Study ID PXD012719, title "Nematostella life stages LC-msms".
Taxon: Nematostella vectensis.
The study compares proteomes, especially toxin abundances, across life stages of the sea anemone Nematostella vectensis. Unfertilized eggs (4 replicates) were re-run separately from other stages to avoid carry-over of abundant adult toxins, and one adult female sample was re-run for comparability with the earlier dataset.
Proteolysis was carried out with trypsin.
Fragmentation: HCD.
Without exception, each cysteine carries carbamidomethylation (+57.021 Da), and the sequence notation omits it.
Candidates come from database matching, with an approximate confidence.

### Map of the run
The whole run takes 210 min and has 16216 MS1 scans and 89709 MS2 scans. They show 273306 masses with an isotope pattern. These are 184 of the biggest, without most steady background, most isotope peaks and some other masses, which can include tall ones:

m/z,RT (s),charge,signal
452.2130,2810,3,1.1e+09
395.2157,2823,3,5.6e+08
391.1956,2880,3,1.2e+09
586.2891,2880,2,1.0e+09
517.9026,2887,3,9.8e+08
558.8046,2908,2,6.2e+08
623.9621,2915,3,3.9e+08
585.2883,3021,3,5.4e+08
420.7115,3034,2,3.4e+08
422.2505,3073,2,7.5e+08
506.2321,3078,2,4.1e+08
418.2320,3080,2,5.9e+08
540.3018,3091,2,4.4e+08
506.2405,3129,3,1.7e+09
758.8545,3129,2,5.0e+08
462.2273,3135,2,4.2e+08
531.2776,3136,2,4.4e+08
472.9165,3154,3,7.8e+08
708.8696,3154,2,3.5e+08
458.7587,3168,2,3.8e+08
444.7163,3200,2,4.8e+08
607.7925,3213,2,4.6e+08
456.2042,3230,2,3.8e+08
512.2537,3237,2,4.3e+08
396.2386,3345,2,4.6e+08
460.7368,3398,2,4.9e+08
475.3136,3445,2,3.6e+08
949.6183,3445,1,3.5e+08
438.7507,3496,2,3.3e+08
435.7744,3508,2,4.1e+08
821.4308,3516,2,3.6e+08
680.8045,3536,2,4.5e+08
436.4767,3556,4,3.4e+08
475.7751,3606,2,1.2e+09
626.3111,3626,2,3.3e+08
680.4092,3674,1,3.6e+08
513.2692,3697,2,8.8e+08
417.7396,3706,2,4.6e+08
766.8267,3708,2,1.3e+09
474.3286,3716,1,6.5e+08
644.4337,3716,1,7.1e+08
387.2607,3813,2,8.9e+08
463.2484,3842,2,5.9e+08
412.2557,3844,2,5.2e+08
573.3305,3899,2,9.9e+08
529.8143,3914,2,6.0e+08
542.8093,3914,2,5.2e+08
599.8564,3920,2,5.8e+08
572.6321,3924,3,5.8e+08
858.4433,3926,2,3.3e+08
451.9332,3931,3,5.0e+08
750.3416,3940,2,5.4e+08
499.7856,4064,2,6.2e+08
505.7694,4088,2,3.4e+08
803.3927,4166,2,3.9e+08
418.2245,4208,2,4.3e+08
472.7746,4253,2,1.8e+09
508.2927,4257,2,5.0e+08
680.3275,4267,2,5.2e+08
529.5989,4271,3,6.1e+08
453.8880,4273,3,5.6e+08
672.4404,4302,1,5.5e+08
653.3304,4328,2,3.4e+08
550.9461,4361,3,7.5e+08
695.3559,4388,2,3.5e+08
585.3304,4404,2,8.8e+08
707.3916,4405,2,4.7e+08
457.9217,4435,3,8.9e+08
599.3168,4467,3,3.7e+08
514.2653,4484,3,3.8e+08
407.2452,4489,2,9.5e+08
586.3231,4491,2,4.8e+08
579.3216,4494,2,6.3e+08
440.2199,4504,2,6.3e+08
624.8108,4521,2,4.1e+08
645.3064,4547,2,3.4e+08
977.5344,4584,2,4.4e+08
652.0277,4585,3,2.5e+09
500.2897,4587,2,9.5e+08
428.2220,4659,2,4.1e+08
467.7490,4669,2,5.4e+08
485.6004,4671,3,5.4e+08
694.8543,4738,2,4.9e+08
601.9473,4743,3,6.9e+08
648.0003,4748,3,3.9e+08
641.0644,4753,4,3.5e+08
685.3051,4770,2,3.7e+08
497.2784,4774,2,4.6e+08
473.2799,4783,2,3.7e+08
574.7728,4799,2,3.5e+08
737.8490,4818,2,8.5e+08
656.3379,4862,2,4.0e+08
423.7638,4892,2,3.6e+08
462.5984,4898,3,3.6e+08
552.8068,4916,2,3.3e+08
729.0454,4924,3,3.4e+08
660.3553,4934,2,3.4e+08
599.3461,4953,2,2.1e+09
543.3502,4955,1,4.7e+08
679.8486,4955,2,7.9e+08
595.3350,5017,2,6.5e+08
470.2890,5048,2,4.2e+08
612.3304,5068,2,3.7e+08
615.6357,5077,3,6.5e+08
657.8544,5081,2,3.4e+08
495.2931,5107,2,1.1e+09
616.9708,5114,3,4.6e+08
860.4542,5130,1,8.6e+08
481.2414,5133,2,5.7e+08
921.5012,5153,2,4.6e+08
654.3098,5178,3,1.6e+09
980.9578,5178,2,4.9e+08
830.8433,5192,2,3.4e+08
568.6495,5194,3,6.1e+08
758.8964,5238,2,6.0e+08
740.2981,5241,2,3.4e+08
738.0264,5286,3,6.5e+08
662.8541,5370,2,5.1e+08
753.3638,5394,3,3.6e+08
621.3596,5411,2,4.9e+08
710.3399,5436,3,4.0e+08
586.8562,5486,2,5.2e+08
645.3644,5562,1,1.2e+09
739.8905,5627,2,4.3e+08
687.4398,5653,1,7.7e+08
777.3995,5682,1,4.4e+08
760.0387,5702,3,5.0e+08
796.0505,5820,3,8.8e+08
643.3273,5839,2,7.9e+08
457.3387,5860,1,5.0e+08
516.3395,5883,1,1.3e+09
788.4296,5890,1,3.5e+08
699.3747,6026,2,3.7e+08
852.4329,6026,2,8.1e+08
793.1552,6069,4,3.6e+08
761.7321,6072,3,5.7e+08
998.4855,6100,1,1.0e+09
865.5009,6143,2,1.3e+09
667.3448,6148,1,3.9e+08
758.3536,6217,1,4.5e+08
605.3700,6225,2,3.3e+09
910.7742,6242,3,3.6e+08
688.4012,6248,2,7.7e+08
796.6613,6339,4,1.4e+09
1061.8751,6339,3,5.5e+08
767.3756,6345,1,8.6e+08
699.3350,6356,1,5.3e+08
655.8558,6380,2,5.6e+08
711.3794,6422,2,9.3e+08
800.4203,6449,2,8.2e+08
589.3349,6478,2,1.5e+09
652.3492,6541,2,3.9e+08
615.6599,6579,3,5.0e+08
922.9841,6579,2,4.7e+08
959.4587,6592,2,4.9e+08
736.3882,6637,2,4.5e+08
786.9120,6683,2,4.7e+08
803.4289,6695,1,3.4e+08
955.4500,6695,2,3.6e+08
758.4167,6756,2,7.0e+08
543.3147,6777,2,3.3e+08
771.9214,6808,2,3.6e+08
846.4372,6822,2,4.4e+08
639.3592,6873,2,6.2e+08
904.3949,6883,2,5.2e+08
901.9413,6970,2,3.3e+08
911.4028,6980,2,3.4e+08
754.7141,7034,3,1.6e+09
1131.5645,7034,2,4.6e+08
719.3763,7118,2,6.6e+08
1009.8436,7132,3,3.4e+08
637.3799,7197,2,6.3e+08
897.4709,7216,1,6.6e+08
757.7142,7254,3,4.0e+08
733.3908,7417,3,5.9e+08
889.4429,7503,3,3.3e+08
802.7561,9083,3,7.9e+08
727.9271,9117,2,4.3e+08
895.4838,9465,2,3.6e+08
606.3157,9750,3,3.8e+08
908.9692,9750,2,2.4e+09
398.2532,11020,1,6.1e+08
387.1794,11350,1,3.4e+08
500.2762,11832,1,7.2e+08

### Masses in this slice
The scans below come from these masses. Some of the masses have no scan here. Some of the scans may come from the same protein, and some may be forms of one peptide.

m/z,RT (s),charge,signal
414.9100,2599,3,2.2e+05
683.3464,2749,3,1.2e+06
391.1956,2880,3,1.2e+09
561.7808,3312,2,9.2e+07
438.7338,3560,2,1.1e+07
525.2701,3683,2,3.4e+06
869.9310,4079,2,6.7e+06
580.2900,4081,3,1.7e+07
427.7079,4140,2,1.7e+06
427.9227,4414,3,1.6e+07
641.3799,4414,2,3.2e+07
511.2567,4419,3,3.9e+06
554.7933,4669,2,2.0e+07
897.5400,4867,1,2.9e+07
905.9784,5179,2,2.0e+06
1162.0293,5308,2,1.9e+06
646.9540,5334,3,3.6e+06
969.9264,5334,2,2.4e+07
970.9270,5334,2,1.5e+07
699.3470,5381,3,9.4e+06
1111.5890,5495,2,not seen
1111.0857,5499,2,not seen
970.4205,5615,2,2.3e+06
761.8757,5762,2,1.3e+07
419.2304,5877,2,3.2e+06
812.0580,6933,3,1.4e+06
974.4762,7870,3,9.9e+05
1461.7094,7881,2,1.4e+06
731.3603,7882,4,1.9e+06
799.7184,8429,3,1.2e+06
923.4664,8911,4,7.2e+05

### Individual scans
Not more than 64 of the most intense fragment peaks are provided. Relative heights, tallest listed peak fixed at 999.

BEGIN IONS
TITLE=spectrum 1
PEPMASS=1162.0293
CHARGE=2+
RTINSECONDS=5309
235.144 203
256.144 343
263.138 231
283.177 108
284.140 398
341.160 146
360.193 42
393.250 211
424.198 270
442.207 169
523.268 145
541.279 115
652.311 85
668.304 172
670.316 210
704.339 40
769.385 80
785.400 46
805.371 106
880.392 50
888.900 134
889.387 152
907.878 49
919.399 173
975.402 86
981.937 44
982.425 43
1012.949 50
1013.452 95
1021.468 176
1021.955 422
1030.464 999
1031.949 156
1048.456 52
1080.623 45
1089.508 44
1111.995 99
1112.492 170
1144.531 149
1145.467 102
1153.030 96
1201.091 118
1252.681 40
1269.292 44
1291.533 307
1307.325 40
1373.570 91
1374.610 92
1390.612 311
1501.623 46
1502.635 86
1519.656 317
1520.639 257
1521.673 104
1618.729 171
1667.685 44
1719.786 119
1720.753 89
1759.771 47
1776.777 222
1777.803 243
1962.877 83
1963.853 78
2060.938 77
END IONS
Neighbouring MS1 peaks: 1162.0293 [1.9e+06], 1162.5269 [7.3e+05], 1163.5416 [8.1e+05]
Peptide: VYPWGTVEVENENHCDFVK as its M+1 isotope
Certainty: high, 99%
Next best: none in contention
Protein: Septin (NEMVEDRAFT_v1g169560, A7SE59)
Ion assignments:
- 235.144: a2
- 256.144: internal PW-CO
- 263.138: b2
- 284.140: internal PW
- 341.160: internal PWG
- 360.193: b3
- 393.250: y3
- 442.207: internal PWGT
- 541.279: internal PWGTV
- 668.304: y5
- 670.316: internal PWGTVE
- 704.339: b6
- 785.400: b7-H2O
- 805.371: y6
- 880.392: y15-NH3^2
- 888.900: y15^2
- 907.878: b15^2
- 919.399: y7
- 981.937: y16^2
- 1021.468: y17-H2O^2
- 1021.955: y17-NH3^2
- 1030.464: y17^2
- 1048.456: y8
- 1111.995: y18^2
- 1112.492: y18^2 iso1
- 1145.467: y9-NH3
- 1153.030: prec-NH3^2
- 1291.533: y10
- 1373.570: y11-NH3
- 1390.612: y11
- 1501.623: y12-H2O
- 1502.635: y12-NH3
- 1519.656: y12
- 1618.729: y13
- 1719.786: y14
- 1759.771: y15-NH3
- 1776.777: y15
- 1962.877: y16

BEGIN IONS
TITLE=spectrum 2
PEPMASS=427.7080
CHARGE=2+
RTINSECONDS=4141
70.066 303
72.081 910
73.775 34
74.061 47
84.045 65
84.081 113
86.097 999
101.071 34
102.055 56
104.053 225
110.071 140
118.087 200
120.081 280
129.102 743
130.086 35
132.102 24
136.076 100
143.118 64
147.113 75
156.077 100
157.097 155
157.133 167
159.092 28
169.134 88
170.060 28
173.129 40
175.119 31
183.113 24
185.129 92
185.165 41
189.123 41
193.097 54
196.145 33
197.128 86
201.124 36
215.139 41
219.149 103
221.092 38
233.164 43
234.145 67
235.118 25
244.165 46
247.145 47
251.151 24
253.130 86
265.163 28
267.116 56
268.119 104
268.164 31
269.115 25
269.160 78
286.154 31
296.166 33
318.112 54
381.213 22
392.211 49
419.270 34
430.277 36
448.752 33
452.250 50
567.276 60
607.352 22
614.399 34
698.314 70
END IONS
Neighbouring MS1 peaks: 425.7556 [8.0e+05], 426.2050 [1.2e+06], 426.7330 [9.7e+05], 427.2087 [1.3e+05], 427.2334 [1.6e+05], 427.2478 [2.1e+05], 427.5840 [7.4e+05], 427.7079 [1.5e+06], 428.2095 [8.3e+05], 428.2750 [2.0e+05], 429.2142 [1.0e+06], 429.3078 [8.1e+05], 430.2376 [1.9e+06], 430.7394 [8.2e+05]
Peptide: GVMDAFSK
Certainty: high, 99%
Next best: none in contention
Protein: EF-hand domain-containing protein (NEMVEDRAFT_v1g184535, A7S1I1)
Ion assignments:
- 72.081: immonium V
- 84.081: immonium K-NH3
- 104.053: immonium M
- 120.081: immonium F
- 129.102: a2
- 130.086: y1-NH3
- 147.113: y1
- 157.097: b2
- 234.145: y2
- 318.112: internal MDA
- 381.213: y3
- 452.250: y4
- 567.276: y5
- 698.314: y6

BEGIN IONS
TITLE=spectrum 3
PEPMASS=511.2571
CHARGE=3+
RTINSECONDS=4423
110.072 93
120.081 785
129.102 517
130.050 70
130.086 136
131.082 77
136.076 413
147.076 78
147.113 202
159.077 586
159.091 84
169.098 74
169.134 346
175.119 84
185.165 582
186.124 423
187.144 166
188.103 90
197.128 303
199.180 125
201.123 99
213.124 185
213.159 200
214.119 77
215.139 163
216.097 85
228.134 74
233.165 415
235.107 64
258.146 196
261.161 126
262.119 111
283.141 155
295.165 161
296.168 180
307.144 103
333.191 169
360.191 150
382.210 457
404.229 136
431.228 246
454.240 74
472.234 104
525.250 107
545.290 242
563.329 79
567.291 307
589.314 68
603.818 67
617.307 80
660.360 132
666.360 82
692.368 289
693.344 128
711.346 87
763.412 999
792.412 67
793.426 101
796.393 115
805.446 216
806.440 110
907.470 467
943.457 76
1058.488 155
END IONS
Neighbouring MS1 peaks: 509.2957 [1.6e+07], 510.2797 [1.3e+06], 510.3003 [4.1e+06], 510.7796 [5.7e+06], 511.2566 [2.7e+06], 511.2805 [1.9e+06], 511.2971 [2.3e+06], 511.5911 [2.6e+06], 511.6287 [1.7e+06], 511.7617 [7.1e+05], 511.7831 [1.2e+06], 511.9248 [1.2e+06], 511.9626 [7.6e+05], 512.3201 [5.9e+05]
Peptide: LFNVDFGGHPTAEK
Certainty: fairly high, 90%
Next best: none in contention
Protein: EF-hand domain-containing protein (NEMVEDRAFT_v1g184535, A7S1I1)
Ion assignments:
- 110.072: immonium H
- 120.081: immonium F
- 129.102: y1-H2O
- 130.086: y1-NH3
- 147.113: y1
- 233.165: a2
- 258.146: y2-H2O
- 261.161: b2
- 262.119: internal FGG
- 472.234: y9^2
- 545.290: y5
- 796.393: y8
- 943.457: y9
- 1058.488: y10

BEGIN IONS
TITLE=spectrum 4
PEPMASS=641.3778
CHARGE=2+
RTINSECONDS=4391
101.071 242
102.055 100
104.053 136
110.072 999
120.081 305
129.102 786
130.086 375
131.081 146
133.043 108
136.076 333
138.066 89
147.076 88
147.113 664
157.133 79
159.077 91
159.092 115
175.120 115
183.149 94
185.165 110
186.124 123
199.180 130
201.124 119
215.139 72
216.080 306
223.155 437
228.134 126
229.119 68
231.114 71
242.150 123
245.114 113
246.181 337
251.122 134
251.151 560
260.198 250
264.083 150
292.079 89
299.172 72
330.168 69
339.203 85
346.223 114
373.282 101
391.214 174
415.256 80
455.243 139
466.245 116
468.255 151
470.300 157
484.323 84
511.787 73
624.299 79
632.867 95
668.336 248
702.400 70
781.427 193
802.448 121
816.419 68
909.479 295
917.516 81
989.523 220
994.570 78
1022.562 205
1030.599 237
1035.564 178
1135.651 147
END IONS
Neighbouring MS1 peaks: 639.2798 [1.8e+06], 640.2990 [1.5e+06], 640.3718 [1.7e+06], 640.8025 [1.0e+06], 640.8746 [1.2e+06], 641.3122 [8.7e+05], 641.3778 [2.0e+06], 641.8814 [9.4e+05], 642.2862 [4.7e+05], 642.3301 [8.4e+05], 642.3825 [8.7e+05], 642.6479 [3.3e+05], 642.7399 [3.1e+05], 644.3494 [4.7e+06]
Peptide: RVPDEAIQLLK
Certainty: high, 99%
Next best: none in contention
Protein: Glyoxylate reductase/hydroxypyruvate reductase (NEMVEDRAFT_v1g185114, A7S382)
Ion assignments:
- 101.071: immonium Q
- 102.055: immonium E
- 129.102: y1-H2O
- 130.086: y1-NH3
- 147.113: y1
- 260.198: y2
- 373.282: y3
- 391.214: b7^2
- 455.243: b8^2
- 468.255: b4
- 511.787: b9^2
- 632.867: prec-NH3^2
- 668.336: b6
- 781.427: b7
- 909.479: b8
- 994.570: a9
- 1022.562: b9
- 1135.651: b10

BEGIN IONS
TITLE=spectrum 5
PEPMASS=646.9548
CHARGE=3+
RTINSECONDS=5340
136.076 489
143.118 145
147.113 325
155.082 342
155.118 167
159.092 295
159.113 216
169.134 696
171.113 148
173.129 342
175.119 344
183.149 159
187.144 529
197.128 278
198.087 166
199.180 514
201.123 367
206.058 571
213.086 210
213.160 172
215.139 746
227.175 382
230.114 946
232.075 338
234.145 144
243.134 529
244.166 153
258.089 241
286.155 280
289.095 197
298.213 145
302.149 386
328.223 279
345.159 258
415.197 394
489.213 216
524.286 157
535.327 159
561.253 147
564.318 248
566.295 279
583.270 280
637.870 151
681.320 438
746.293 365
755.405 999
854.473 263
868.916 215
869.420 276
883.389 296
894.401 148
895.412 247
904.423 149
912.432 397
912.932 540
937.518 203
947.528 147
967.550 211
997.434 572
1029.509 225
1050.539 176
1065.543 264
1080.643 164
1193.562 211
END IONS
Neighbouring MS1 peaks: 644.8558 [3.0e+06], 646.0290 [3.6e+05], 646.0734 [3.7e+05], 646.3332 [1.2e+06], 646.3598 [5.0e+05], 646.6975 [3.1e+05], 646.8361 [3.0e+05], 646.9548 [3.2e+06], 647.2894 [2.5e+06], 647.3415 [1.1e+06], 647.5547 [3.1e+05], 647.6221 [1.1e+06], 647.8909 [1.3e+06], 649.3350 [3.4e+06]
Peptide: ACGISPCPVNGGWSDFSK
Certainty: high, 99%
Next best: none in contention
Protein: Uncharacterized protein (NEMVEDRAFT_v1g121678, A7SKI9)
Ion assignments:
- 147.113: y1
- 159.092: immonium W
- 232.075: b2
- 234.145: y2
- 289.095: b3
- 489.213: b5
- 583.270: y5
- 746.293: b7
- 883.389: y8
- 997.434: y9
- 1193.562: y11

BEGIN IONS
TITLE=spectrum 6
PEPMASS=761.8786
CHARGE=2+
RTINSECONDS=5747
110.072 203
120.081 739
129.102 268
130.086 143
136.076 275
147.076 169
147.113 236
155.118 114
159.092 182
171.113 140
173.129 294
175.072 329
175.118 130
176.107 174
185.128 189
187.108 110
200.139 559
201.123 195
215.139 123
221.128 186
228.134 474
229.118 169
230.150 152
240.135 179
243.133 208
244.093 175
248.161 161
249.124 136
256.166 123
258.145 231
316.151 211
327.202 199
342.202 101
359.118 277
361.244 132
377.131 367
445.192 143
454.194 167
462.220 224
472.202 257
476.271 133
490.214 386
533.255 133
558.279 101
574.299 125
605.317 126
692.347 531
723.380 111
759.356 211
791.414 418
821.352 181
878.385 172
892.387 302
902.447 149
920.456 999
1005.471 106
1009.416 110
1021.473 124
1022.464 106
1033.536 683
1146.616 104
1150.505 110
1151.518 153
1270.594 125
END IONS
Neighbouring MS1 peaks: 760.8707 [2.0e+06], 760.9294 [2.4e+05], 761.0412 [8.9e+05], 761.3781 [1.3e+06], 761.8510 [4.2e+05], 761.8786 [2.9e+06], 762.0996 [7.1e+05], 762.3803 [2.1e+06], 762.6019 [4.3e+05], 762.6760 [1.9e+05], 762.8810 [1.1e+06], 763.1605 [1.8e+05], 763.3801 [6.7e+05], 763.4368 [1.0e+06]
Peptide: SSSDLIEVSEDLTK
Certainty: high, 99%
Next best: none in contention
Protein: Uncharacterized protein (NEMVEDRAFT_v1g236578, A7RRT7)
Ion assignments:
- 129.102: y1-H2O
- 130.086: y1-NH3
- 147.076: a2
- 147.113: y1
- 175.072: b2
- 187.108: internal VS
- 201.123: internal DL-CO
- 215.139: internal LT
- 229.118: internal DL
- 230.150: y2-H2O
- 243.133: internal IE
- 244.093: b3-H2O
- 248.161: y2
- 316.151: internal SDL
- 342.202: internal DLI
- 359.118: b4-H2O
- 361.244: y3
- 377.131: b4
- 445.192: internal EVSE
- 462.220: a5
- 472.202: b5-H2O
- 476.271: y4
- 490.214: b5
- 605.317: y5
- 692.347: y6
- 791.414: y7
- 902.447: y8-H2O
- 920.456: y8
- 1033.536: y9
- 1146.616: y10

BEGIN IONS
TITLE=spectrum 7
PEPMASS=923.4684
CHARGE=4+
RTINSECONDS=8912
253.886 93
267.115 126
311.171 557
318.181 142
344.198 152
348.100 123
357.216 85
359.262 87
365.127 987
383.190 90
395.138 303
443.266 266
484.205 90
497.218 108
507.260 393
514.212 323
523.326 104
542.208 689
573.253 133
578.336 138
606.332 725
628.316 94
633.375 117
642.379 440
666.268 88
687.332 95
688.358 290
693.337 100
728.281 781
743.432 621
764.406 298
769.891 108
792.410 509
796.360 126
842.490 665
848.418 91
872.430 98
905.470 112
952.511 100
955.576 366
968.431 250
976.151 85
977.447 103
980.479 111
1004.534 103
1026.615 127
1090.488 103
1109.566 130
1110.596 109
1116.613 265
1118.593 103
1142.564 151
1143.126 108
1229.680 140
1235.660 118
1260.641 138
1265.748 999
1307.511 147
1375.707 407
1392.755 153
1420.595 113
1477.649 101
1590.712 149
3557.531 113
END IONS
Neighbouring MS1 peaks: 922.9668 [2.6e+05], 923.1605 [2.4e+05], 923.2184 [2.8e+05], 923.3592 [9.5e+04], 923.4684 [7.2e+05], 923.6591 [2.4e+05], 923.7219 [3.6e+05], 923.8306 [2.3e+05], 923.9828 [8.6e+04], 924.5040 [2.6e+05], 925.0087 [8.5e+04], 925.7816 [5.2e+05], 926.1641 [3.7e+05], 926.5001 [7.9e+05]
Peptide: MYFADENGHNGALGLFGSAMLAGVPAAALVTPADVIK as its M+2 isotope
Certainty: fairly high, 90%
Next best: none in contention
Protein: EF-hand domain-containing protein (NEMVEDRAFT_v1g184535, A7S1I1)
Ion assignments:
- 267.115: a2
- 311.171: internal PAAA
- 318.181: internal GLF
- 359.262: y3
- 383.190: internal PADV
- 523.326: internal PAAALV
- 633.375: y13^2
- 642.379: y6
- 743.432: y7
- 842.490: y8
- 955.576: y9
- 968.431: b19-NH3^2
- 1026.615: y10
- 1090.488: b21-NH3^2
- 1265.748: y13
- 1307.511: b12
- 1420.595: b13
- 1590.712: b15

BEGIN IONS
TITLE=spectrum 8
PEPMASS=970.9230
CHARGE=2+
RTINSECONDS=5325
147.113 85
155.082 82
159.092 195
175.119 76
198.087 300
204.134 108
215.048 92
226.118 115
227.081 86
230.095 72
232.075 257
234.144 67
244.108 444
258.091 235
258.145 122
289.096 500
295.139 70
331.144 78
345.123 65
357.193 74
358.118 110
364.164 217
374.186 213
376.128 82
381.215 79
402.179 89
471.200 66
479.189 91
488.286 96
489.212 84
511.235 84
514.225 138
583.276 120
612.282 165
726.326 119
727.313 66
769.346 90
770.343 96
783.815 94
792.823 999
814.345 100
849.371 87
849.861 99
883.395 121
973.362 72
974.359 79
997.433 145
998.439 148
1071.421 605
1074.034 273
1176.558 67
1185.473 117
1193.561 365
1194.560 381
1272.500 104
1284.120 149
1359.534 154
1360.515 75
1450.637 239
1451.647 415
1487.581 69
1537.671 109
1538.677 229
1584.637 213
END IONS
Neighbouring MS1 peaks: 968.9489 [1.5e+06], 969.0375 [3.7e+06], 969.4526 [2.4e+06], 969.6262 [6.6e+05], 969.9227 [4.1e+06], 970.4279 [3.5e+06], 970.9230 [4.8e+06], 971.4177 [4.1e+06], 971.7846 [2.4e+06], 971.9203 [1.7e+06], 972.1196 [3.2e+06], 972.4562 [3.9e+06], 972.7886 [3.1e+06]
Peptide: ACGISPCPVNGGWSDFSK as its M+2 isotope
Certainty: low, 55%
Next best: ACGISPCPVN[Deamidated]GGWSDFSK as its M+1 isotope - very low, 35%
Either deamidation, or the instrument picked a heavier isotope.
Protein: Uncharacterized protein (NEMVEDRAFT_v1g121678, A7SKI9)
Ion assignments (first sequence):
- 147.113: y1
- 159.092: immonium W
- 232.075: b2
- 234.144: y2
- 258.145: internal GIS
- 289.096: b3
- 331.144: internal CGI
- 345.123: internal SPC
- 374.186: a4
- 381.215: y3
- 402.179: b4
- 471.200: b5-H2O
- 489.212: b5
- 583.276: y5
- 769.346: y6
- 770.343: y6 iso1
- 883.395: y8
- 997.433: y9
- 998.439: y9 iso1
- 1193.561: y11
- 1194.560: y11 iso1
- 1450.637: y13
- 1451.647: y13 iso1
- 1537.671: y14
- 1538.677: y14 iso1

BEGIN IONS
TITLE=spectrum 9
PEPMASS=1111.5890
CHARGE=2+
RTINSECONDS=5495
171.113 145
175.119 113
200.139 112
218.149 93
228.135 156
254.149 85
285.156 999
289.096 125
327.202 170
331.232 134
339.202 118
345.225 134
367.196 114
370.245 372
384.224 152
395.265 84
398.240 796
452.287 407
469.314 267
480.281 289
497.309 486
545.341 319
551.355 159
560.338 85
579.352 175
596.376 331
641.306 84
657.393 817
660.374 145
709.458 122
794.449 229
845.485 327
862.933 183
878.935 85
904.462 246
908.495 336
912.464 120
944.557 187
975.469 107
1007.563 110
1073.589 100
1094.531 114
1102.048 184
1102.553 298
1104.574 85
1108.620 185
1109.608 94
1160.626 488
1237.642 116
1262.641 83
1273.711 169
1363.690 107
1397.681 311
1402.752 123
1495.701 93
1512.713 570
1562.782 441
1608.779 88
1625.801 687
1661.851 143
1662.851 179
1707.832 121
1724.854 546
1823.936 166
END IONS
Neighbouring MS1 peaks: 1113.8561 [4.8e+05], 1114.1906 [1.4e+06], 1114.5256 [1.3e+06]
Peptide: GLNLVVLDCETVNHPTQLAK as its M+1 isotope
Certainty: high, 99%
Next best: none in contention
Protein: Cacnb2 (A0A6M5K852)
Ion assignments:
- 171.113: b2
- 200.139: y2-H2O
- 218.149: y2
- 228.135: internal LN
- 285.156: b3
- 327.202: internal NLV
- 331.232: y3
- 370.245: a4
- 398.240: b4
- 469.314: a5
- 480.281: b5-NH3
- 497.309: b5
- 560.338: y5
- 579.352: b6-NH3
- 596.376: b6
- 657.393: y6
- 709.458: b7
- 794.449: y7
- 862.933: y15^2
- 908.495: y8
- 912.464: y16^2
- 1007.563: y9
- 1108.620: y10
- 1237.642: y11
- 1397.681: y12
- 1495.701: y13-NH3
- 1512.713: y13
- 1608.779: y14-NH3
- 1625.801: y14
- 1661.851: b15
- 1662.851: b15 iso1
- 1707.832: y15-NH3
- 1724.854: y15
- 1823.936: y16

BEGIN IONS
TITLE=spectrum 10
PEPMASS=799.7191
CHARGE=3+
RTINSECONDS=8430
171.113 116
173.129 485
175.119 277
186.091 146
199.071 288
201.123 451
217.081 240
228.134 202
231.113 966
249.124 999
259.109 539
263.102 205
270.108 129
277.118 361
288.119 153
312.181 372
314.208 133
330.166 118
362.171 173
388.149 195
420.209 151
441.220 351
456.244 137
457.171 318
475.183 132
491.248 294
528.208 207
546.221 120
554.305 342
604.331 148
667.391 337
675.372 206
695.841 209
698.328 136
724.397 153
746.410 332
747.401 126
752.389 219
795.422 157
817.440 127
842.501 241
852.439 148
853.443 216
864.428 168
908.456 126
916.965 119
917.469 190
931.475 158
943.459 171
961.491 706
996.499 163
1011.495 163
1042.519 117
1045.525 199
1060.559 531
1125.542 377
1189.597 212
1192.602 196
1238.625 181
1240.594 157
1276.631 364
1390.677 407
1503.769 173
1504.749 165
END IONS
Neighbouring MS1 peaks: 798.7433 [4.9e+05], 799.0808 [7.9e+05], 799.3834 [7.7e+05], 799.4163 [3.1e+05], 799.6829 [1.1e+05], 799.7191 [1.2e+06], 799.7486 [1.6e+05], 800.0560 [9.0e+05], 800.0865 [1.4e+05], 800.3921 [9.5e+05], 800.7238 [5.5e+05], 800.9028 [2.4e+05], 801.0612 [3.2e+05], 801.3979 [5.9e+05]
Peptide: EFESAESLLNSEVYMLLEHR as its M+1 isotope
Certainty: high, 99%
Next best: none in contention
Protein: DNA-directed RNA polymerase II subunit RPB4 (NEMVEDRAFT_v1g166819, A7S5W7)
Ion assignments:
- 173.129: internal SL-CO
- 175.119: y1
- 199.071: internal ES-H2O
- 201.123: internal SL
- 217.081: internal ES
- 228.134: internal LN
- 249.124: a2
- 259.109: b2-H2O
- 270.108: internal ESA-H2O
- 277.118: b2
- 288.119: internal ESA
- 312.181: y2
- 314.208: internal SLL
- 330.166: internal ESL
- 388.149: b3-H2O
- 441.220: y3
- 475.183: b4-H2O
- 546.221: b5-H2O
- 554.305: y4
- 667.391: y5
- 695.841: y11^2
- 752.389: y12^2
- 852.439: y14^2
- 908.456: y15-NH3^2
- 916.965: y15^2
- 917.469: y15^2 iso1
- 961.491: y7
- 1060.559: y8
- 1125.542: y19-NH3^2
- 1189.597: y9
- 1276.631: y10
- 1390.677: y11
- 1503.769: y12

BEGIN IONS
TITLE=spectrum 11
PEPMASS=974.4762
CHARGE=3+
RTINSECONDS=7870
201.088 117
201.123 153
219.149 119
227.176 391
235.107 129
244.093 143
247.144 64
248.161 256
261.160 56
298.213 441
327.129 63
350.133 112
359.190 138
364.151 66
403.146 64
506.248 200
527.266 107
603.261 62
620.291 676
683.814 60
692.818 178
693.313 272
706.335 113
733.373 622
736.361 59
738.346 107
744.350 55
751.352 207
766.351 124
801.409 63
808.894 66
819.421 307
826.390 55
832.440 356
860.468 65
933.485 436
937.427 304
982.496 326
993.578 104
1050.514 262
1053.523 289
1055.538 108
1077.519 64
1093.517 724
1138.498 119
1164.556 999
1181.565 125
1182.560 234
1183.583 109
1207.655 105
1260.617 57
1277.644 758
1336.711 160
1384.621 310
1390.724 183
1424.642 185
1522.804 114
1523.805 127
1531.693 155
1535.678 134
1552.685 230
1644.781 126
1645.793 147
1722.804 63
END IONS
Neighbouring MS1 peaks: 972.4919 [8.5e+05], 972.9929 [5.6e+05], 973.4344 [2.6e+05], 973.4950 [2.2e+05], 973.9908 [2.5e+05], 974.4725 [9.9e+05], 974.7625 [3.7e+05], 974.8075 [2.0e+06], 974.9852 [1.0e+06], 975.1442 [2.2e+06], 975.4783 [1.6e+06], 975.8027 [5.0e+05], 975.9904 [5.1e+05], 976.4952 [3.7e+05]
Peptide: FVDKDTLYAESDFIIACTVLNEETK
Certainty: high, 99%
Next best: none in contention
Protein: Glyoxylate reductase/hydroxypyruvate reductase (NEMVEDRAFT_v1g185114, A7S382)
Ion assignments:
- 201.088: internal AE
- 201.123: internal TV
- 219.149: a2
- 227.176: internal II
- 235.107: internal YA
- 244.093: internal NE
- 247.144: b2
- 248.161: y2
- 261.160: internal FI
- 298.213: internal IIA
- 350.133: internal SDF
- 359.190: y3-H2O
- 364.151: internal YAE
- 403.146: internal AESD
- 506.248: y4
- 527.266: b9^2
- 603.261: y5-NH3
- 620.291: y5
- 683.814: b12-H2O^2
- 692.818: b12^2
- 706.335: b6
- 733.373: y6
- 766.351: b13^2
- 801.409: b7-H2O
- 819.421: b7
- 832.440: y7
- 933.485: y8
- 982.496: b8
- 1053.523: b9
- 1093.517: y9
- 1164.556: y10
- 1182.560: b10
- 1260.617: y11-NH3
- 1277.644: y11
- 1384.621: b12
- 1390.724: y12
- 1531.693: b13
- 1644.781: b14
- 1645.793: b14 iso1
- 1722.804: y15-NH3

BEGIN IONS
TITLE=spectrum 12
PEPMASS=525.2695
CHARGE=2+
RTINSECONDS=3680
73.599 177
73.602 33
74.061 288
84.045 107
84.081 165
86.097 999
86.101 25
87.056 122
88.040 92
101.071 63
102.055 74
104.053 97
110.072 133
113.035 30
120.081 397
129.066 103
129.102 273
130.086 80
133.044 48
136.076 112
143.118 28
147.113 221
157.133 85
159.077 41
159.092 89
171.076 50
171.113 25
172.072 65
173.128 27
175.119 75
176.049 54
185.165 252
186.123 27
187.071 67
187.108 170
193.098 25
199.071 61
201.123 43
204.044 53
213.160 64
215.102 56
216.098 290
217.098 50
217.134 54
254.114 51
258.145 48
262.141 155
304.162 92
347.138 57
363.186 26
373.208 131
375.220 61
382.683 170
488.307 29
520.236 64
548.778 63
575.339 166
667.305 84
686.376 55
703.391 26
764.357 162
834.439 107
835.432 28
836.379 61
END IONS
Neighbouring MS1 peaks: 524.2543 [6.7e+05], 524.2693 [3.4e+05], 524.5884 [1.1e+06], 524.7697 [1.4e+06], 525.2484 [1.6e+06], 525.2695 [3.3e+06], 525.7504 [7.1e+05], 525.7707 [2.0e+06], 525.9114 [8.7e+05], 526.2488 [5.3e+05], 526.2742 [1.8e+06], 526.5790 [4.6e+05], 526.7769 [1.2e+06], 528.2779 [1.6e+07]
Peptide: TNMQSLIDK
Certainty: high, 99%
Next best: none in contention
Protein: Septin (NEMVEDRAFT_v1g169560, A7SE59)
Ion assignments:
- 74.061: a1
- 84.045: immonium Q-NH3
- 84.081: immonium K-NH3
- 86.097: immonium L/I
- 87.056: immonium N
- 88.040: immonium D
- 101.071: immonium Q
- 104.053: immonium M
- 129.102: y1-H2O
- 130.086: y1-NH3
- 147.113: y1
- 199.071: b2-NH3
- 216.098: b2
- 262.141: y2
- 347.138: b3
- 375.220: y3
- 488.307: y4
- 575.339: y5
- 686.376: y6-NH3
- 703.391: y6
- 834.439: y7

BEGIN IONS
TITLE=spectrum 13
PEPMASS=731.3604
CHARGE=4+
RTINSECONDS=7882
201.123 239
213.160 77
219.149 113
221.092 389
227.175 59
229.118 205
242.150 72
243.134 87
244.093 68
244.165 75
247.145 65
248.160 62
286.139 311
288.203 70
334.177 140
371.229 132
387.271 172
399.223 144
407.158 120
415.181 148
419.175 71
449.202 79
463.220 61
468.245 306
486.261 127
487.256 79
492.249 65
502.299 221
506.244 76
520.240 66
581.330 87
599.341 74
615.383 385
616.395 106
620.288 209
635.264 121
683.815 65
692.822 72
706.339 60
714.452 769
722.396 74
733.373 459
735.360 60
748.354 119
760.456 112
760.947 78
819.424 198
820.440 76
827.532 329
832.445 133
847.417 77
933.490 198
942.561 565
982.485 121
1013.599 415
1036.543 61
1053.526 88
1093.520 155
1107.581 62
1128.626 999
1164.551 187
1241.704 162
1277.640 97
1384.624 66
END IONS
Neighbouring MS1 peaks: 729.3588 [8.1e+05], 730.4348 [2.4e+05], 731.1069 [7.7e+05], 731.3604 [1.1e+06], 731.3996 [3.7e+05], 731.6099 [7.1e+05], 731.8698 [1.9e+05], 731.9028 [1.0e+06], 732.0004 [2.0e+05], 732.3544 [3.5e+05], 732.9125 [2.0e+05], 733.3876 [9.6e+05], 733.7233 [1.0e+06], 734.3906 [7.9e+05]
Peptide: FVDKDTLYAESDFIIACTVLNEETK as its M+1 isotope
Certainty: high, 99%
Next best: none in contention
Protein: Glyoxylate reductase/hydroxypyruvate reductase (NEMVEDRAFT_v1g185114, A7S382)
Ion assignments:
- 219.149: a2
- 247.145: b2
- 248.160: y2
- 334.177: a3
- 463.220: internal SDFI
- 506.244: y4
- 620.288: y5
- 683.815: b12-H2O^2
- 692.822: b12^2
- 706.339: b6
- 733.373: y6
- 819.424: b7
- 832.445: y7
- 933.490: y8
- 982.485: b8
- 1053.526: b9
- 1093.520: y9
- 1164.551: y10
- 1277.640: y11
- 1384.624: b12

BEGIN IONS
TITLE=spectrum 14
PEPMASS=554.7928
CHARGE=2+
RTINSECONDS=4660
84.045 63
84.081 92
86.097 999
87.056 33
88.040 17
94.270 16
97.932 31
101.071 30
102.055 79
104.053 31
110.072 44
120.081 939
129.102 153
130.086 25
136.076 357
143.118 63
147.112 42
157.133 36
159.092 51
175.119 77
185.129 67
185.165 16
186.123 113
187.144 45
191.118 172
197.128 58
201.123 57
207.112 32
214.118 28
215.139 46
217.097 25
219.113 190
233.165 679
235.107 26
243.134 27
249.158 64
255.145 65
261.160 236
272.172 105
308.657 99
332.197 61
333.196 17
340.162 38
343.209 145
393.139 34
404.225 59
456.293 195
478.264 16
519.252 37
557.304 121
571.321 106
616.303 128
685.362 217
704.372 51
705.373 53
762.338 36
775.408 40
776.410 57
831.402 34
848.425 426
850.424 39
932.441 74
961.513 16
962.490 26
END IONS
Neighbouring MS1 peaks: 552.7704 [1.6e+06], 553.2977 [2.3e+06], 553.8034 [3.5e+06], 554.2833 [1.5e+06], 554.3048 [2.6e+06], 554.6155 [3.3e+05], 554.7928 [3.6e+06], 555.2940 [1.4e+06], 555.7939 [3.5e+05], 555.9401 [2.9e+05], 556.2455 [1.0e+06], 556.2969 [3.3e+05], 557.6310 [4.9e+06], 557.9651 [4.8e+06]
Peptide: FLYNDIAPR
Certainty: high, 99%
Next best: none in contention
Protein: Glyoxylate reductase/hydroxypyruvate reductase (NEMVEDRAFT_v1g185114, A7S382)
Ion assignments:
- 86.097: immonium L/I
- 87.056: immonium N
- 88.040: immonium D
- 120.081: immonium F
- 136.076: immonium Y
- 157.133: internal IA-CO
- 175.119: y1
- 185.129: internal IA
- 233.165: a2
- 255.145: y2-NH3
- 261.160: b2
- 272.172: y2
- 343.209: y3
- 393.139: internal YND
- 456.293: y4
- 571.321: y5
- 685.362: y6
- 831.402: y7-NH3
- 848.425: y7
- 961.513: y8

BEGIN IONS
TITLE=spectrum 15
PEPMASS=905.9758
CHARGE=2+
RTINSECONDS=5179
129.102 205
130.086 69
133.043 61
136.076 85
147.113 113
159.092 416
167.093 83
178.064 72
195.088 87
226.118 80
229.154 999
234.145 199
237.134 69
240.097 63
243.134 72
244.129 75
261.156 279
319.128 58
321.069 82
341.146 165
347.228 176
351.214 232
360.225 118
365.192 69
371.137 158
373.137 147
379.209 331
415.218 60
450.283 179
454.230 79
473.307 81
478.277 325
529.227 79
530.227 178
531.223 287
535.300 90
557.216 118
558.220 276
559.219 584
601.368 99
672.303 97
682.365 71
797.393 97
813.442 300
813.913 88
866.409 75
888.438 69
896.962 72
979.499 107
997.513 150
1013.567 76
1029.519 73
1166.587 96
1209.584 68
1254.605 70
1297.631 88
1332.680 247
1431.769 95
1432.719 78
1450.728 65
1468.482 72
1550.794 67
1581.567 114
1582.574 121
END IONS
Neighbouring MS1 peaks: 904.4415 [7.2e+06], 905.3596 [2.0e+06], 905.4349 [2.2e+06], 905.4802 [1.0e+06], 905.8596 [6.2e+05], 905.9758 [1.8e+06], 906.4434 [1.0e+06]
Peptide: LAGHVGFDSLPDQLVNK as its M+1 isotope
Certainty: high, 99%
Next best: none in contention
Protein: Septin (NEMVEDRAFT_v1g169560, A7SE59)
Ion assignments:
- 129.102: y1-H2O
- 130.086: y1-NH3
- 147.113: y1
- 244.129: y2-NH3
- 261.156: y2
- 341.146: internal PDQ
- 351.214: a4
- 360.225: y3
- 365.192: internal AGHV
- 379.209: b4
- 450.283: a5
- 454.230: internal LPDQ
- 473.307: y4
- 478.277: b5
- 535.300: b6
- 601.368: y5
- 682.365: b7
- 797.393: b8
- 813.442: y7
- 866.409: b9-H2O
- 896.962: prec-NH3^2
- 979.499: b10-H2O
- 997.513: b10
- 1013.567: y9
- 1209.584: b12
- 1332.680: y12
- 1431.769: y13
- 1432.719: b14-H2O
- 1450.728: b14
- 1550.794: y14-H2O

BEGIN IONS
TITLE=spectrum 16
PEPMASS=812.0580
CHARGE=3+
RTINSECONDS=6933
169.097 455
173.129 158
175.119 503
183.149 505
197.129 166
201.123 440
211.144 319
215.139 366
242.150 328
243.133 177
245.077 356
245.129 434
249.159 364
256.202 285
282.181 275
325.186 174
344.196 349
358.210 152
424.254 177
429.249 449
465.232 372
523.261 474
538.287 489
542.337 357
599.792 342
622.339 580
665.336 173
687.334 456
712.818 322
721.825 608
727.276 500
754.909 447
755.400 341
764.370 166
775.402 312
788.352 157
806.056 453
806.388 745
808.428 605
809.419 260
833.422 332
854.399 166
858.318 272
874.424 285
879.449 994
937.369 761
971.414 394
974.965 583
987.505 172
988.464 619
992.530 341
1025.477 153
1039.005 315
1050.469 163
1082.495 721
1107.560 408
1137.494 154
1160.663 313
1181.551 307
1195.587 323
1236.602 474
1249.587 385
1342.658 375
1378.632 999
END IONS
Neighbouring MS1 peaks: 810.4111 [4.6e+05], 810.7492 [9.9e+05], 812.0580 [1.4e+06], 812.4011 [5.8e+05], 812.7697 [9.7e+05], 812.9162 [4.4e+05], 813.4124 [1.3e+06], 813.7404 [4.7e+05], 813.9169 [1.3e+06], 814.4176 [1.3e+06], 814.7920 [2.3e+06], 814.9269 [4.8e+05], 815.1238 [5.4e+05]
Peptide: EDLKELFGEHEDIAWVNFSR
Certainty: high, 99%
Next best: none in contention
Protein: Uncharacterized protein (NEMVEDRAFT_v1g236578, A7RRT7)
Ion assignments:
- 175.119: y1
- 245.077: b2
- 523.261: y4
- 599.792: b10^2
- 687.334: y11^2
- 712.818: b12-H2O^2
- 721.825: b12^2
- 806.056: prec-H2O^3
- 806.388: prec-NH3^3
- 879.449: y7
- 974.965: y16^2
- 992.530: y8
- 1039.005: y17^2
- 1107.560: y9
- 1181.551: b10-NH3
- 1236.602: y10

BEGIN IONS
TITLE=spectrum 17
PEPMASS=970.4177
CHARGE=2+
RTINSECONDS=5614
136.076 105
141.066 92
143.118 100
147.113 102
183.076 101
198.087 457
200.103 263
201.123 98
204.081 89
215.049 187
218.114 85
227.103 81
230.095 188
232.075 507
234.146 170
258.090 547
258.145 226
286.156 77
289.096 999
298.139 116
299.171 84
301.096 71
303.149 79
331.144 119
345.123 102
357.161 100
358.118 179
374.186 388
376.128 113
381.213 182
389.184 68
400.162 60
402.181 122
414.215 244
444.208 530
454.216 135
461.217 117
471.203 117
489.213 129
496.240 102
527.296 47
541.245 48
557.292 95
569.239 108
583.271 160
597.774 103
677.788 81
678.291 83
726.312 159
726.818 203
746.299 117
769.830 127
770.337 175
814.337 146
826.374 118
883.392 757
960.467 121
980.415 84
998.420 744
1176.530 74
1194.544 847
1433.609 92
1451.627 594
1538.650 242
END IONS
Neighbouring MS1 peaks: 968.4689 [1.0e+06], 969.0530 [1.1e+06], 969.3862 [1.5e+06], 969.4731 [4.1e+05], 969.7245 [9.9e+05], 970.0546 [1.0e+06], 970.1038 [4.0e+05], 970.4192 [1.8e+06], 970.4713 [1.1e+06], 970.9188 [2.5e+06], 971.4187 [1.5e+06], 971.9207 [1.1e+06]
Relative to scan 5, this peptide measures about 0.98 Da heavier. The peaks in common include that scan's b2, b3, b5, b7, y1, y2, y5 and y8. Moved by the same mass: that scan's y9 to 998.420, y11 to 1194.544.
Peptide: ACGISPCPVN[Deamidated]GGWSDFSK
Certainty: high, 99%
Next best: none in contention
Protein: Uncharacterized protein (NEMVEDRAFT_v1g121678, A7SKI9)
Ion assignments:
- 147.113: y1
- 201.123: internal IS
- 204.081: a2
- 230.095: internal PC-CO
- 232.075: b2
- 234.146: y2
- 258.090: internal PC
- 258.145: internal GIS
- 289.096: b3
- 331.144: internal CGI
- 345.123: internal SPC
- 357.161: internal CPV
- 374.186: a4
- 381.213: y3
- 402.181: b4
- 461.217: a5
- 471.203: b5-H2O
- 489.213: b5
- 496.240: y4
- 569.239: internal PCPVN[Deamidated]
- 583.271: y5
- 597.774: y11^2
- 677.788: y12^2
- 678.291: y12^2 iso1
- 726.312: y13^2
- 726.818: y13^2 iso1
- 746.299: b7
- 769.830: y14^2
- 770.337: y14^2 iso1
- 826.374: y7
- 883.392: y8
- 980.415: y9-H2O
- 998.420: y9
- 1176.530: y11-H2O
- 1194.544: y11
- 1433.609: y13-H2O
- 1451.627: y13
- 1538.650: y14

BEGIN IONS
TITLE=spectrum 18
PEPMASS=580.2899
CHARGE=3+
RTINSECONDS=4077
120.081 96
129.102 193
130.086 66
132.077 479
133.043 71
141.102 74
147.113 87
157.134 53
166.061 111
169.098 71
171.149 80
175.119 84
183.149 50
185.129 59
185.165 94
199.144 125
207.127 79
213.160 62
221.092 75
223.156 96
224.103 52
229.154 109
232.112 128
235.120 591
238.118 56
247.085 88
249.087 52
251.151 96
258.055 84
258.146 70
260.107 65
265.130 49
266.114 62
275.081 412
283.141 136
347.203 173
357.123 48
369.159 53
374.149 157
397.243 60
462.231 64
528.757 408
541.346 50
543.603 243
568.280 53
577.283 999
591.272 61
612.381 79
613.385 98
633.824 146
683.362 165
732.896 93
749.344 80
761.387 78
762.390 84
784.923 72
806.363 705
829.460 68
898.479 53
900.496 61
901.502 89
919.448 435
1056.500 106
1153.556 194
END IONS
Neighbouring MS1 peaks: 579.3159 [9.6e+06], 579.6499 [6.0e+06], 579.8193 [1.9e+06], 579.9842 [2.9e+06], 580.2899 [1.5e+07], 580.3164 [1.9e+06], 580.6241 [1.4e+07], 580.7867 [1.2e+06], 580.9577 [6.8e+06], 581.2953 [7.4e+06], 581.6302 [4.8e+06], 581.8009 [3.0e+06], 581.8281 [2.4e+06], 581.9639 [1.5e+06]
Peptide: NCVVLPHIGSAEDATR
Certainty: high, 99%
Next best: none in contention
Protein: Glyoxylate reductase/hydroxypyruvate reductase (NEMVEDRAFT_v1g185114, A7S382)
Ion assignments:
- 133.043: immonium C(cam)
- 171.149: internal VV-CO
- 175.119: y1
- 185.165: internal VL-CO
- 199.144: internal VV
- 213.160: internal VL
- 223.156: internal HI-CO
- 232.112: internal CV-CO
- 235.120: internal PH
- 247.085: a2
- 251.151: internal HI
- 258.055: b2-NH3
- 258.146: internal IGS
- 260.107: internal CV
- 275.081: b2
- 347.203: y3
- 357.123: b3-NH3
- 374.149: b3
- 462.231: y4
- 528.757: y10^2
- 577.283: y11^2
- 591.272: y5
- 633.824: y12^2
- 732.896: y14^2
- 749.344: y7
- 806.363: y8
- 919.448: y9
- 1056.500: y10
- 1153.556: y11

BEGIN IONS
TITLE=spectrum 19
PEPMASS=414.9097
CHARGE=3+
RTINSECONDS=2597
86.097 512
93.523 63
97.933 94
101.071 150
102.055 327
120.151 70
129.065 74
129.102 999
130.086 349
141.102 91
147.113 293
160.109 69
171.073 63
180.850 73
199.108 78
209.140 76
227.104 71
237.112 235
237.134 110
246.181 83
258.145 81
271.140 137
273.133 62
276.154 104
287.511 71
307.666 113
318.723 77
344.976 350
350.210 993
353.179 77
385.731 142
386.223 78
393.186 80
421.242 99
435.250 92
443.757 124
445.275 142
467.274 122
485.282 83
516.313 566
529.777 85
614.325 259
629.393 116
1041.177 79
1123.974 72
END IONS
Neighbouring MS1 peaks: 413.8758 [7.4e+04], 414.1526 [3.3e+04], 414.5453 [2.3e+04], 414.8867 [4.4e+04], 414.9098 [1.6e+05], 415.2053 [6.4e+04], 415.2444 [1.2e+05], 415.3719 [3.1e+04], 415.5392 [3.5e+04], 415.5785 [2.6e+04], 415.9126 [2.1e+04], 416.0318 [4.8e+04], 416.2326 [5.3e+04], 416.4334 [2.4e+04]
Peptide: ARKEEIAAQVK
Certainty: high, 99%
Next best: none in contention
Protein: Uncharacterized protein (NEMVEDRAFT_v1g236578, A7RRT7)
Ion assignments:
- 86.097: immonium L/I
- 101.071: immonium Q
- 102.055: immonium E
- 129.102: y1-H2O
- 130.086: y1-NH3
- 147.113: y1
- 246.181: y2
- 271.140: internal AAQ
- 307.666: b5^2
- 435.250: b8^2
- 445.275: y4
- 467.274: b4-H2O
- 485.282: b4
- 516.313: y5
- 614.325: b5
- 629.393: y6

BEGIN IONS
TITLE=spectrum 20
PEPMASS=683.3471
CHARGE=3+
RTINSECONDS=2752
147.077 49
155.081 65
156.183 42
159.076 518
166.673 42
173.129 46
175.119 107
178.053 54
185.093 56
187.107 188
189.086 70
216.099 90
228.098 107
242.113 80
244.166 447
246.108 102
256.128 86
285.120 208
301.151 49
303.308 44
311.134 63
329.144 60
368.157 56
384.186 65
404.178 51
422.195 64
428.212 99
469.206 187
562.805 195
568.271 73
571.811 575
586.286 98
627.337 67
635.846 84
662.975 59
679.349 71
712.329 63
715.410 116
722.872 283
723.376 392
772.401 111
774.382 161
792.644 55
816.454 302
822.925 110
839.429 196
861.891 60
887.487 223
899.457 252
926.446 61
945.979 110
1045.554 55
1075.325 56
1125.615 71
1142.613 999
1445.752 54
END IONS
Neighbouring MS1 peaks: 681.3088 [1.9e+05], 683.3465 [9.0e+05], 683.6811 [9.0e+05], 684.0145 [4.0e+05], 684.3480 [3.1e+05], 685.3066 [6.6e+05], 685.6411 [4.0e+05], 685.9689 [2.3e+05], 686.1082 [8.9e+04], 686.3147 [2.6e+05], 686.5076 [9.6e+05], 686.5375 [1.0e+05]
Peptide: SASGTTVSSQPGTATGTQGKPK
Certainty: high, 99%
Next best: none in contention
Protein: Cacnb2 (A0A6M5K852)
Ion assignments:
- 155.081: internal PG
- 159.076: b2
- 187.107: internal VS
- 216.099: internal SQ
- 228.098: b3-H2O
- 244.166: y2
- 246.108: b3
- 256.128: internal PGT
- 285.120: b4-H2O
- 384.186: internal QPGT
- 404.178: b5
- 428.212: internal PGTAT
- 562.805: y12-H2O^2
- 571.811: y12^2
- 586.286: b7-H2O
- 627.337: y13-NH3^2
- 635.846: y13^2
- 679.349: y14^2
- 715.410: y7
- 722.872: y15^2
- 723.376: y15^2 iso1
- 772.401: y16^2
- 816.454: y8
- 822.925: y17^2
- 887.487: y9
- 1045.554: y11
- 1142.613: y12

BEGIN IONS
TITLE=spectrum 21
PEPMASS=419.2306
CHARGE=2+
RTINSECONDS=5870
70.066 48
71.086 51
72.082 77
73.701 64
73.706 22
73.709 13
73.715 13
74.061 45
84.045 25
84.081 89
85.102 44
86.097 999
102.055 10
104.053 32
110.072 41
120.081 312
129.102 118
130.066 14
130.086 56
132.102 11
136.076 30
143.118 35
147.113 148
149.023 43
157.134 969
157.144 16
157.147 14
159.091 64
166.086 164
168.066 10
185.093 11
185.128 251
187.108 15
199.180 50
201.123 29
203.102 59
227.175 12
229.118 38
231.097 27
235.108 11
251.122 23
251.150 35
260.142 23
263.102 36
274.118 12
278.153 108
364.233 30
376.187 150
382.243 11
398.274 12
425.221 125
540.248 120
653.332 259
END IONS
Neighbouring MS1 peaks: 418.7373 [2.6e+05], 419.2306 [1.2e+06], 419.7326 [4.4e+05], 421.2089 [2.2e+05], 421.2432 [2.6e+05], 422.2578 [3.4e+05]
Peptide: ALLDFMK
Certainty: high, 99%
Next best: none in contention
Protein: Cacnb2 (A0A6M5K852)
Ion assignments:
- 84.081: immonium K-NH3
- 86.097: immonium L/I
- 104.053: immonium M
- 120.081: immonium F
- 129.102: y1-H2O
- 130.086: y1-NH3
- 147.113: y1
- 157.134: a2
- 185.128: b2
- 199.180: internal LL-CO
- 201.123: internal LD-CO
- 227.175: internal LL
- 229.118: internal LD
- 235.108: internal DF-CO
- 260.142: y2-H2O
- 263.102: internal DF
- 278.153: y2
- 376.187: internal LDF
- 425.221: y3
- 540.248: y4
- 653.332: y5

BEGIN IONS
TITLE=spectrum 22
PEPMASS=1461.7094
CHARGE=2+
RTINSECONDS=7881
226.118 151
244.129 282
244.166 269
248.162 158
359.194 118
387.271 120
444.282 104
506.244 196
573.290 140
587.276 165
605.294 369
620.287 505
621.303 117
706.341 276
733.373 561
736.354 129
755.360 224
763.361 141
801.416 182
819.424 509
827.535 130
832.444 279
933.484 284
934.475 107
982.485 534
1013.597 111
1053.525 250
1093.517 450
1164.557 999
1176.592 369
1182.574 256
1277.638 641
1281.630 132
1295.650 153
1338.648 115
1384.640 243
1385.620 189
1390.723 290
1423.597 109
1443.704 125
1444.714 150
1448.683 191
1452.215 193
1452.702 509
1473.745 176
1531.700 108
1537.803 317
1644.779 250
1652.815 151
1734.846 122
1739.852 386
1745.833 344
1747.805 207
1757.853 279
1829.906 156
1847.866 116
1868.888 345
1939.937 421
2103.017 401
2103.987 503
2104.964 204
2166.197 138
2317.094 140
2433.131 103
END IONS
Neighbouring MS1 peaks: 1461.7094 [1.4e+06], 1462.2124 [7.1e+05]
Peptide: FVDKDTLYAESDFIIACTVLNEETK as its M+1 isotope
Certainty: high, 99%
Next best: none in contention
Protein: Glyoxylate reductase/hydroxypyruvate reductase (NEMVEDRAFT_v1g185114, A7S382)
Ion assignments:
- 244.129: internal DK
- 248.162: y2
- 359.194: y3-H2O
- 506.244: y4
- 587.276: b5-H2O
- 605.294: b5
- 620.287: y5
- 706.341: b6
- 733.373: y6
- 801.416: b7-H2O
- 819.424: b7
- 832.444: y7
- 933.484: y8
- 982.485: b8
- 1053.525: b9
- 1093.517: y9
- 1164.557: y10
- 1182.574: b10
- 1277.638: y11
- 1384.640: b12
- 1390.723: y12
- 1452.215: prec-H2O^2
- 1452.702: prec-NH3^2
- 1531.700: b13
- 1537.803: y13
- 1644.779: b14
- 1652.815: y14
- 1739.852: y15
- 1757.853: b15
- 1868.888: y16
- 1939.937: y17
- 2103.017: y18
- 2317.094: y20

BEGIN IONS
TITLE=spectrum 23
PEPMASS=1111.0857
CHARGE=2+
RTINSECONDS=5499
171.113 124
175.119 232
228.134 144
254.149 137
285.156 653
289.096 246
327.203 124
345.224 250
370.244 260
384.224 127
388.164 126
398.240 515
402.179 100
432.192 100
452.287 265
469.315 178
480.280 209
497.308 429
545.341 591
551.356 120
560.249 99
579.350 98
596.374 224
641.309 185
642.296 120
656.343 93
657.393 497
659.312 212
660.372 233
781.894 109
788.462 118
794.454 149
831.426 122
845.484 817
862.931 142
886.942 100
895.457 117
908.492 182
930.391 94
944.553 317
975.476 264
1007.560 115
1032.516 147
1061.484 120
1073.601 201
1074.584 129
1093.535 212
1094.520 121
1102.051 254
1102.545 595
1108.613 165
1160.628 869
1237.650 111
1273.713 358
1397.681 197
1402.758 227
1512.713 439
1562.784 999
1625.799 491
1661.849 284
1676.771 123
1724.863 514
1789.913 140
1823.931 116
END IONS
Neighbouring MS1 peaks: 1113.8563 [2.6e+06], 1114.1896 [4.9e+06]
Peptide: GLNLVVLDCETVNHPTQLAK
Certainty: high, 99%
Next best: none in contention
Protein: Cacnb2 (A0A6M5K852)
Ion assignments:
- 171.113: b2
- 285.156: b3
- 327.203: internal NLV
- 370.244: a4
- 398.240: b4
- 469.315: a5
- 480.280: b5-NH3
- 497.308: b5
- 579.350: b6-NH3
- 596.374: b6
- 657.393: y6
- 794.454: y7
- 831.426: b15^2
- 862.931: y15^2
- 908.492: y8
- 1007.560: y9
- 1108.613: y10
- 1237.650: y11
- 1397.681: y12
- 1512.713: y13
- 1625.799: y14
- 1661.849: b15
- 1724.863: y15
- 1823.931: y16
Further peaks fit a co-eluting peptide: GTLCQVCEISEVGKDSIGLR, 2+, precursor 1111.06. Ions: y1 175.119, y3 345.224, b4 432.192, y5 545.341, b5 560.249, y6 660.372, y7 788.462, y8 845.484, y9 944.553, y10 1073.601, y11 1160.628, y12 1273.713, y13 1402.758, y14 1562.784, b15 1676.771, y16 1789.913

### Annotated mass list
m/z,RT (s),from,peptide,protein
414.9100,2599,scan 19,ARKEEIAAQVK,Uncharacterized protein (A7RRT7)
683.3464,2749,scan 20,SASGTTVSSQPGTATGTQGKPK,Cacnb2 (A0A6M5K852)
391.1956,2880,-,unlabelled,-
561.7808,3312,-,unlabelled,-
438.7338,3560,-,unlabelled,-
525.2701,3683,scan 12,TNMQSLIDK,Septin (A7SE59)
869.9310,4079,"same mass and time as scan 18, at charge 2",NCVVLPHIGSAEDATR,Glyoxylate reductase/hydroxypyruvate reductase (A7S382)
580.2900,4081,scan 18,NCVVLPHIGSAEDATR,Glyoxylate reductase/hydroxypyruvate reductase (A7S382)
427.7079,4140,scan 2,GVMDAFSK,EF-hand domain-containing protein (A7S1I1)
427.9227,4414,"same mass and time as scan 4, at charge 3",RVPDEAIQLLK,Glyoxylate reductase/hydroxypyruvate reductase (A7S382)
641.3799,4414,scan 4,RVPDEAIQLLK,Glyoxylate reductase/hydroxypyruvate reductase (A7S382)
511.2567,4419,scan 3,LFNVDFGGHPTAEK,EF-hand domain-containing protein (A7S1I1)
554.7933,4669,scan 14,FLYNDIAPR,Glyoxylate reductase/hydroxypyruvate reductase (A7S382)
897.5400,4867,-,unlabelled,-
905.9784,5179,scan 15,LAGHVGFDSLPDQLVNK as its M+1 isotope,Septin (A7SE59)
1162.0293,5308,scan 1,VYPWGTVEVENENHCDFVK as its M+1 isotope,Septin (A7SE59)
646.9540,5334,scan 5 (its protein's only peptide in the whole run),ACGISPCPVNGGWSDFSK,Uncharacterized protein (A7SKI9) (rests on one peptide)
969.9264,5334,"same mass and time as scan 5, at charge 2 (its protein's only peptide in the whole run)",ACGISPCPVNGGWSDFSK,Uncharacterized protein (A7SKI9) (rests on one peptide)
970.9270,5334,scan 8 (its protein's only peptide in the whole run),ACGISPCPVNGGWSDFSK as its M+2 isotope (uncertain),Uncharacterized protein (A7SKI9) (rests on one peptide)
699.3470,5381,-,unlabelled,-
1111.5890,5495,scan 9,GLNLVVLDCETVNHPTQLAK as its M+1 isotope,Cacnb2 (A0A6M5K852)
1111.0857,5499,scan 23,GLNLVVLDCETVNHPTQLAK,Cacnb2 (A0A6M5K852)
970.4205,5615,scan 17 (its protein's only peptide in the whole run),ACGISPCPVN[Deamidated]GGWSDFSK,Uncharacterized protein (A7SKI9) (rests on one peptide)
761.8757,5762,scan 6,SSSDLIEVSEDLTK,Uncharacterized protein (A7RRT7)
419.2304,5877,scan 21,ALLDFMK,Cacnb2 (A0A6M5K852)
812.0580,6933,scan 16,EDLKELFGEHEDIAWVNFSR,Uncharacterized protein (A7RRT7)
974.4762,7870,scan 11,FVDKDTLYAESDFIIACTVLNEETK,Glyoxylate reductase/hydroxypyruvate reductase (A7S382)
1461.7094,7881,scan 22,FVDKDTLYAESDFIIACTVLNEETK as its M+1 isotope,Glyoxylate reductase/hydroxypyruvate reductase (A7S382)
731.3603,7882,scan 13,FVDKDTLYAESDFIIACTVLNEETK as its M+1 isotope,Glyoxylate reductase/hydroxypyruvate reductase (A7S382)
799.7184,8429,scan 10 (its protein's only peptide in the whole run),EFESAESLLNSEVYMLLEHR as its M+1 isotope,DNA-directed RNA polymerase II subunit RPB4 (A7S5W7) (rests on one peptide)
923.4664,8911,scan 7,MYFADENGHNGALGLFGSAMLAGVPAAALVTPADVIK as its M+2 isotope,EF-hand domain-containing protein (A7S1I1)

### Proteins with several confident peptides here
- Scans 1, 12 and 15: 3 peptides of Septin (NEMVEDRAFT_v1g169560, A7SE59). These scans cover residues 21-37, 257-275 and 283-291 of its 368 residues.
- Scans 2, 3 and 7: 3 peptides of EF-hand domain-containing protein (NEMVEDRAFT_v1g184535, A7S1I1). These scans cover residues 524-560, 576-583 and 621-634 of its 694 residues.
- Scans 4, 11, 13, 14, 18 and 22: 4 peptides of Glyoxylate reductase/hydroxypyruvate reductase (NEMVEDRAFT_v1g185114, A7S382). These scans cover residues 10-20, 175-183, 194-218 and 282-297 of its 323 residues.
- Scans 6, 16 and 19: 3 peptides of Uncharacterized protein (NEMVEDRAFT_v1g236578, A7RRT7). These scans cover residues 81-94, 213-223 and 255-274 of its 386 residues.
- Scans 9, 20, 21 and 23: 3 peptides of Cacnb2 (A0A6M5K852). These scans cover residues 229-250, 291-297 and 356-375 of its 488 residues.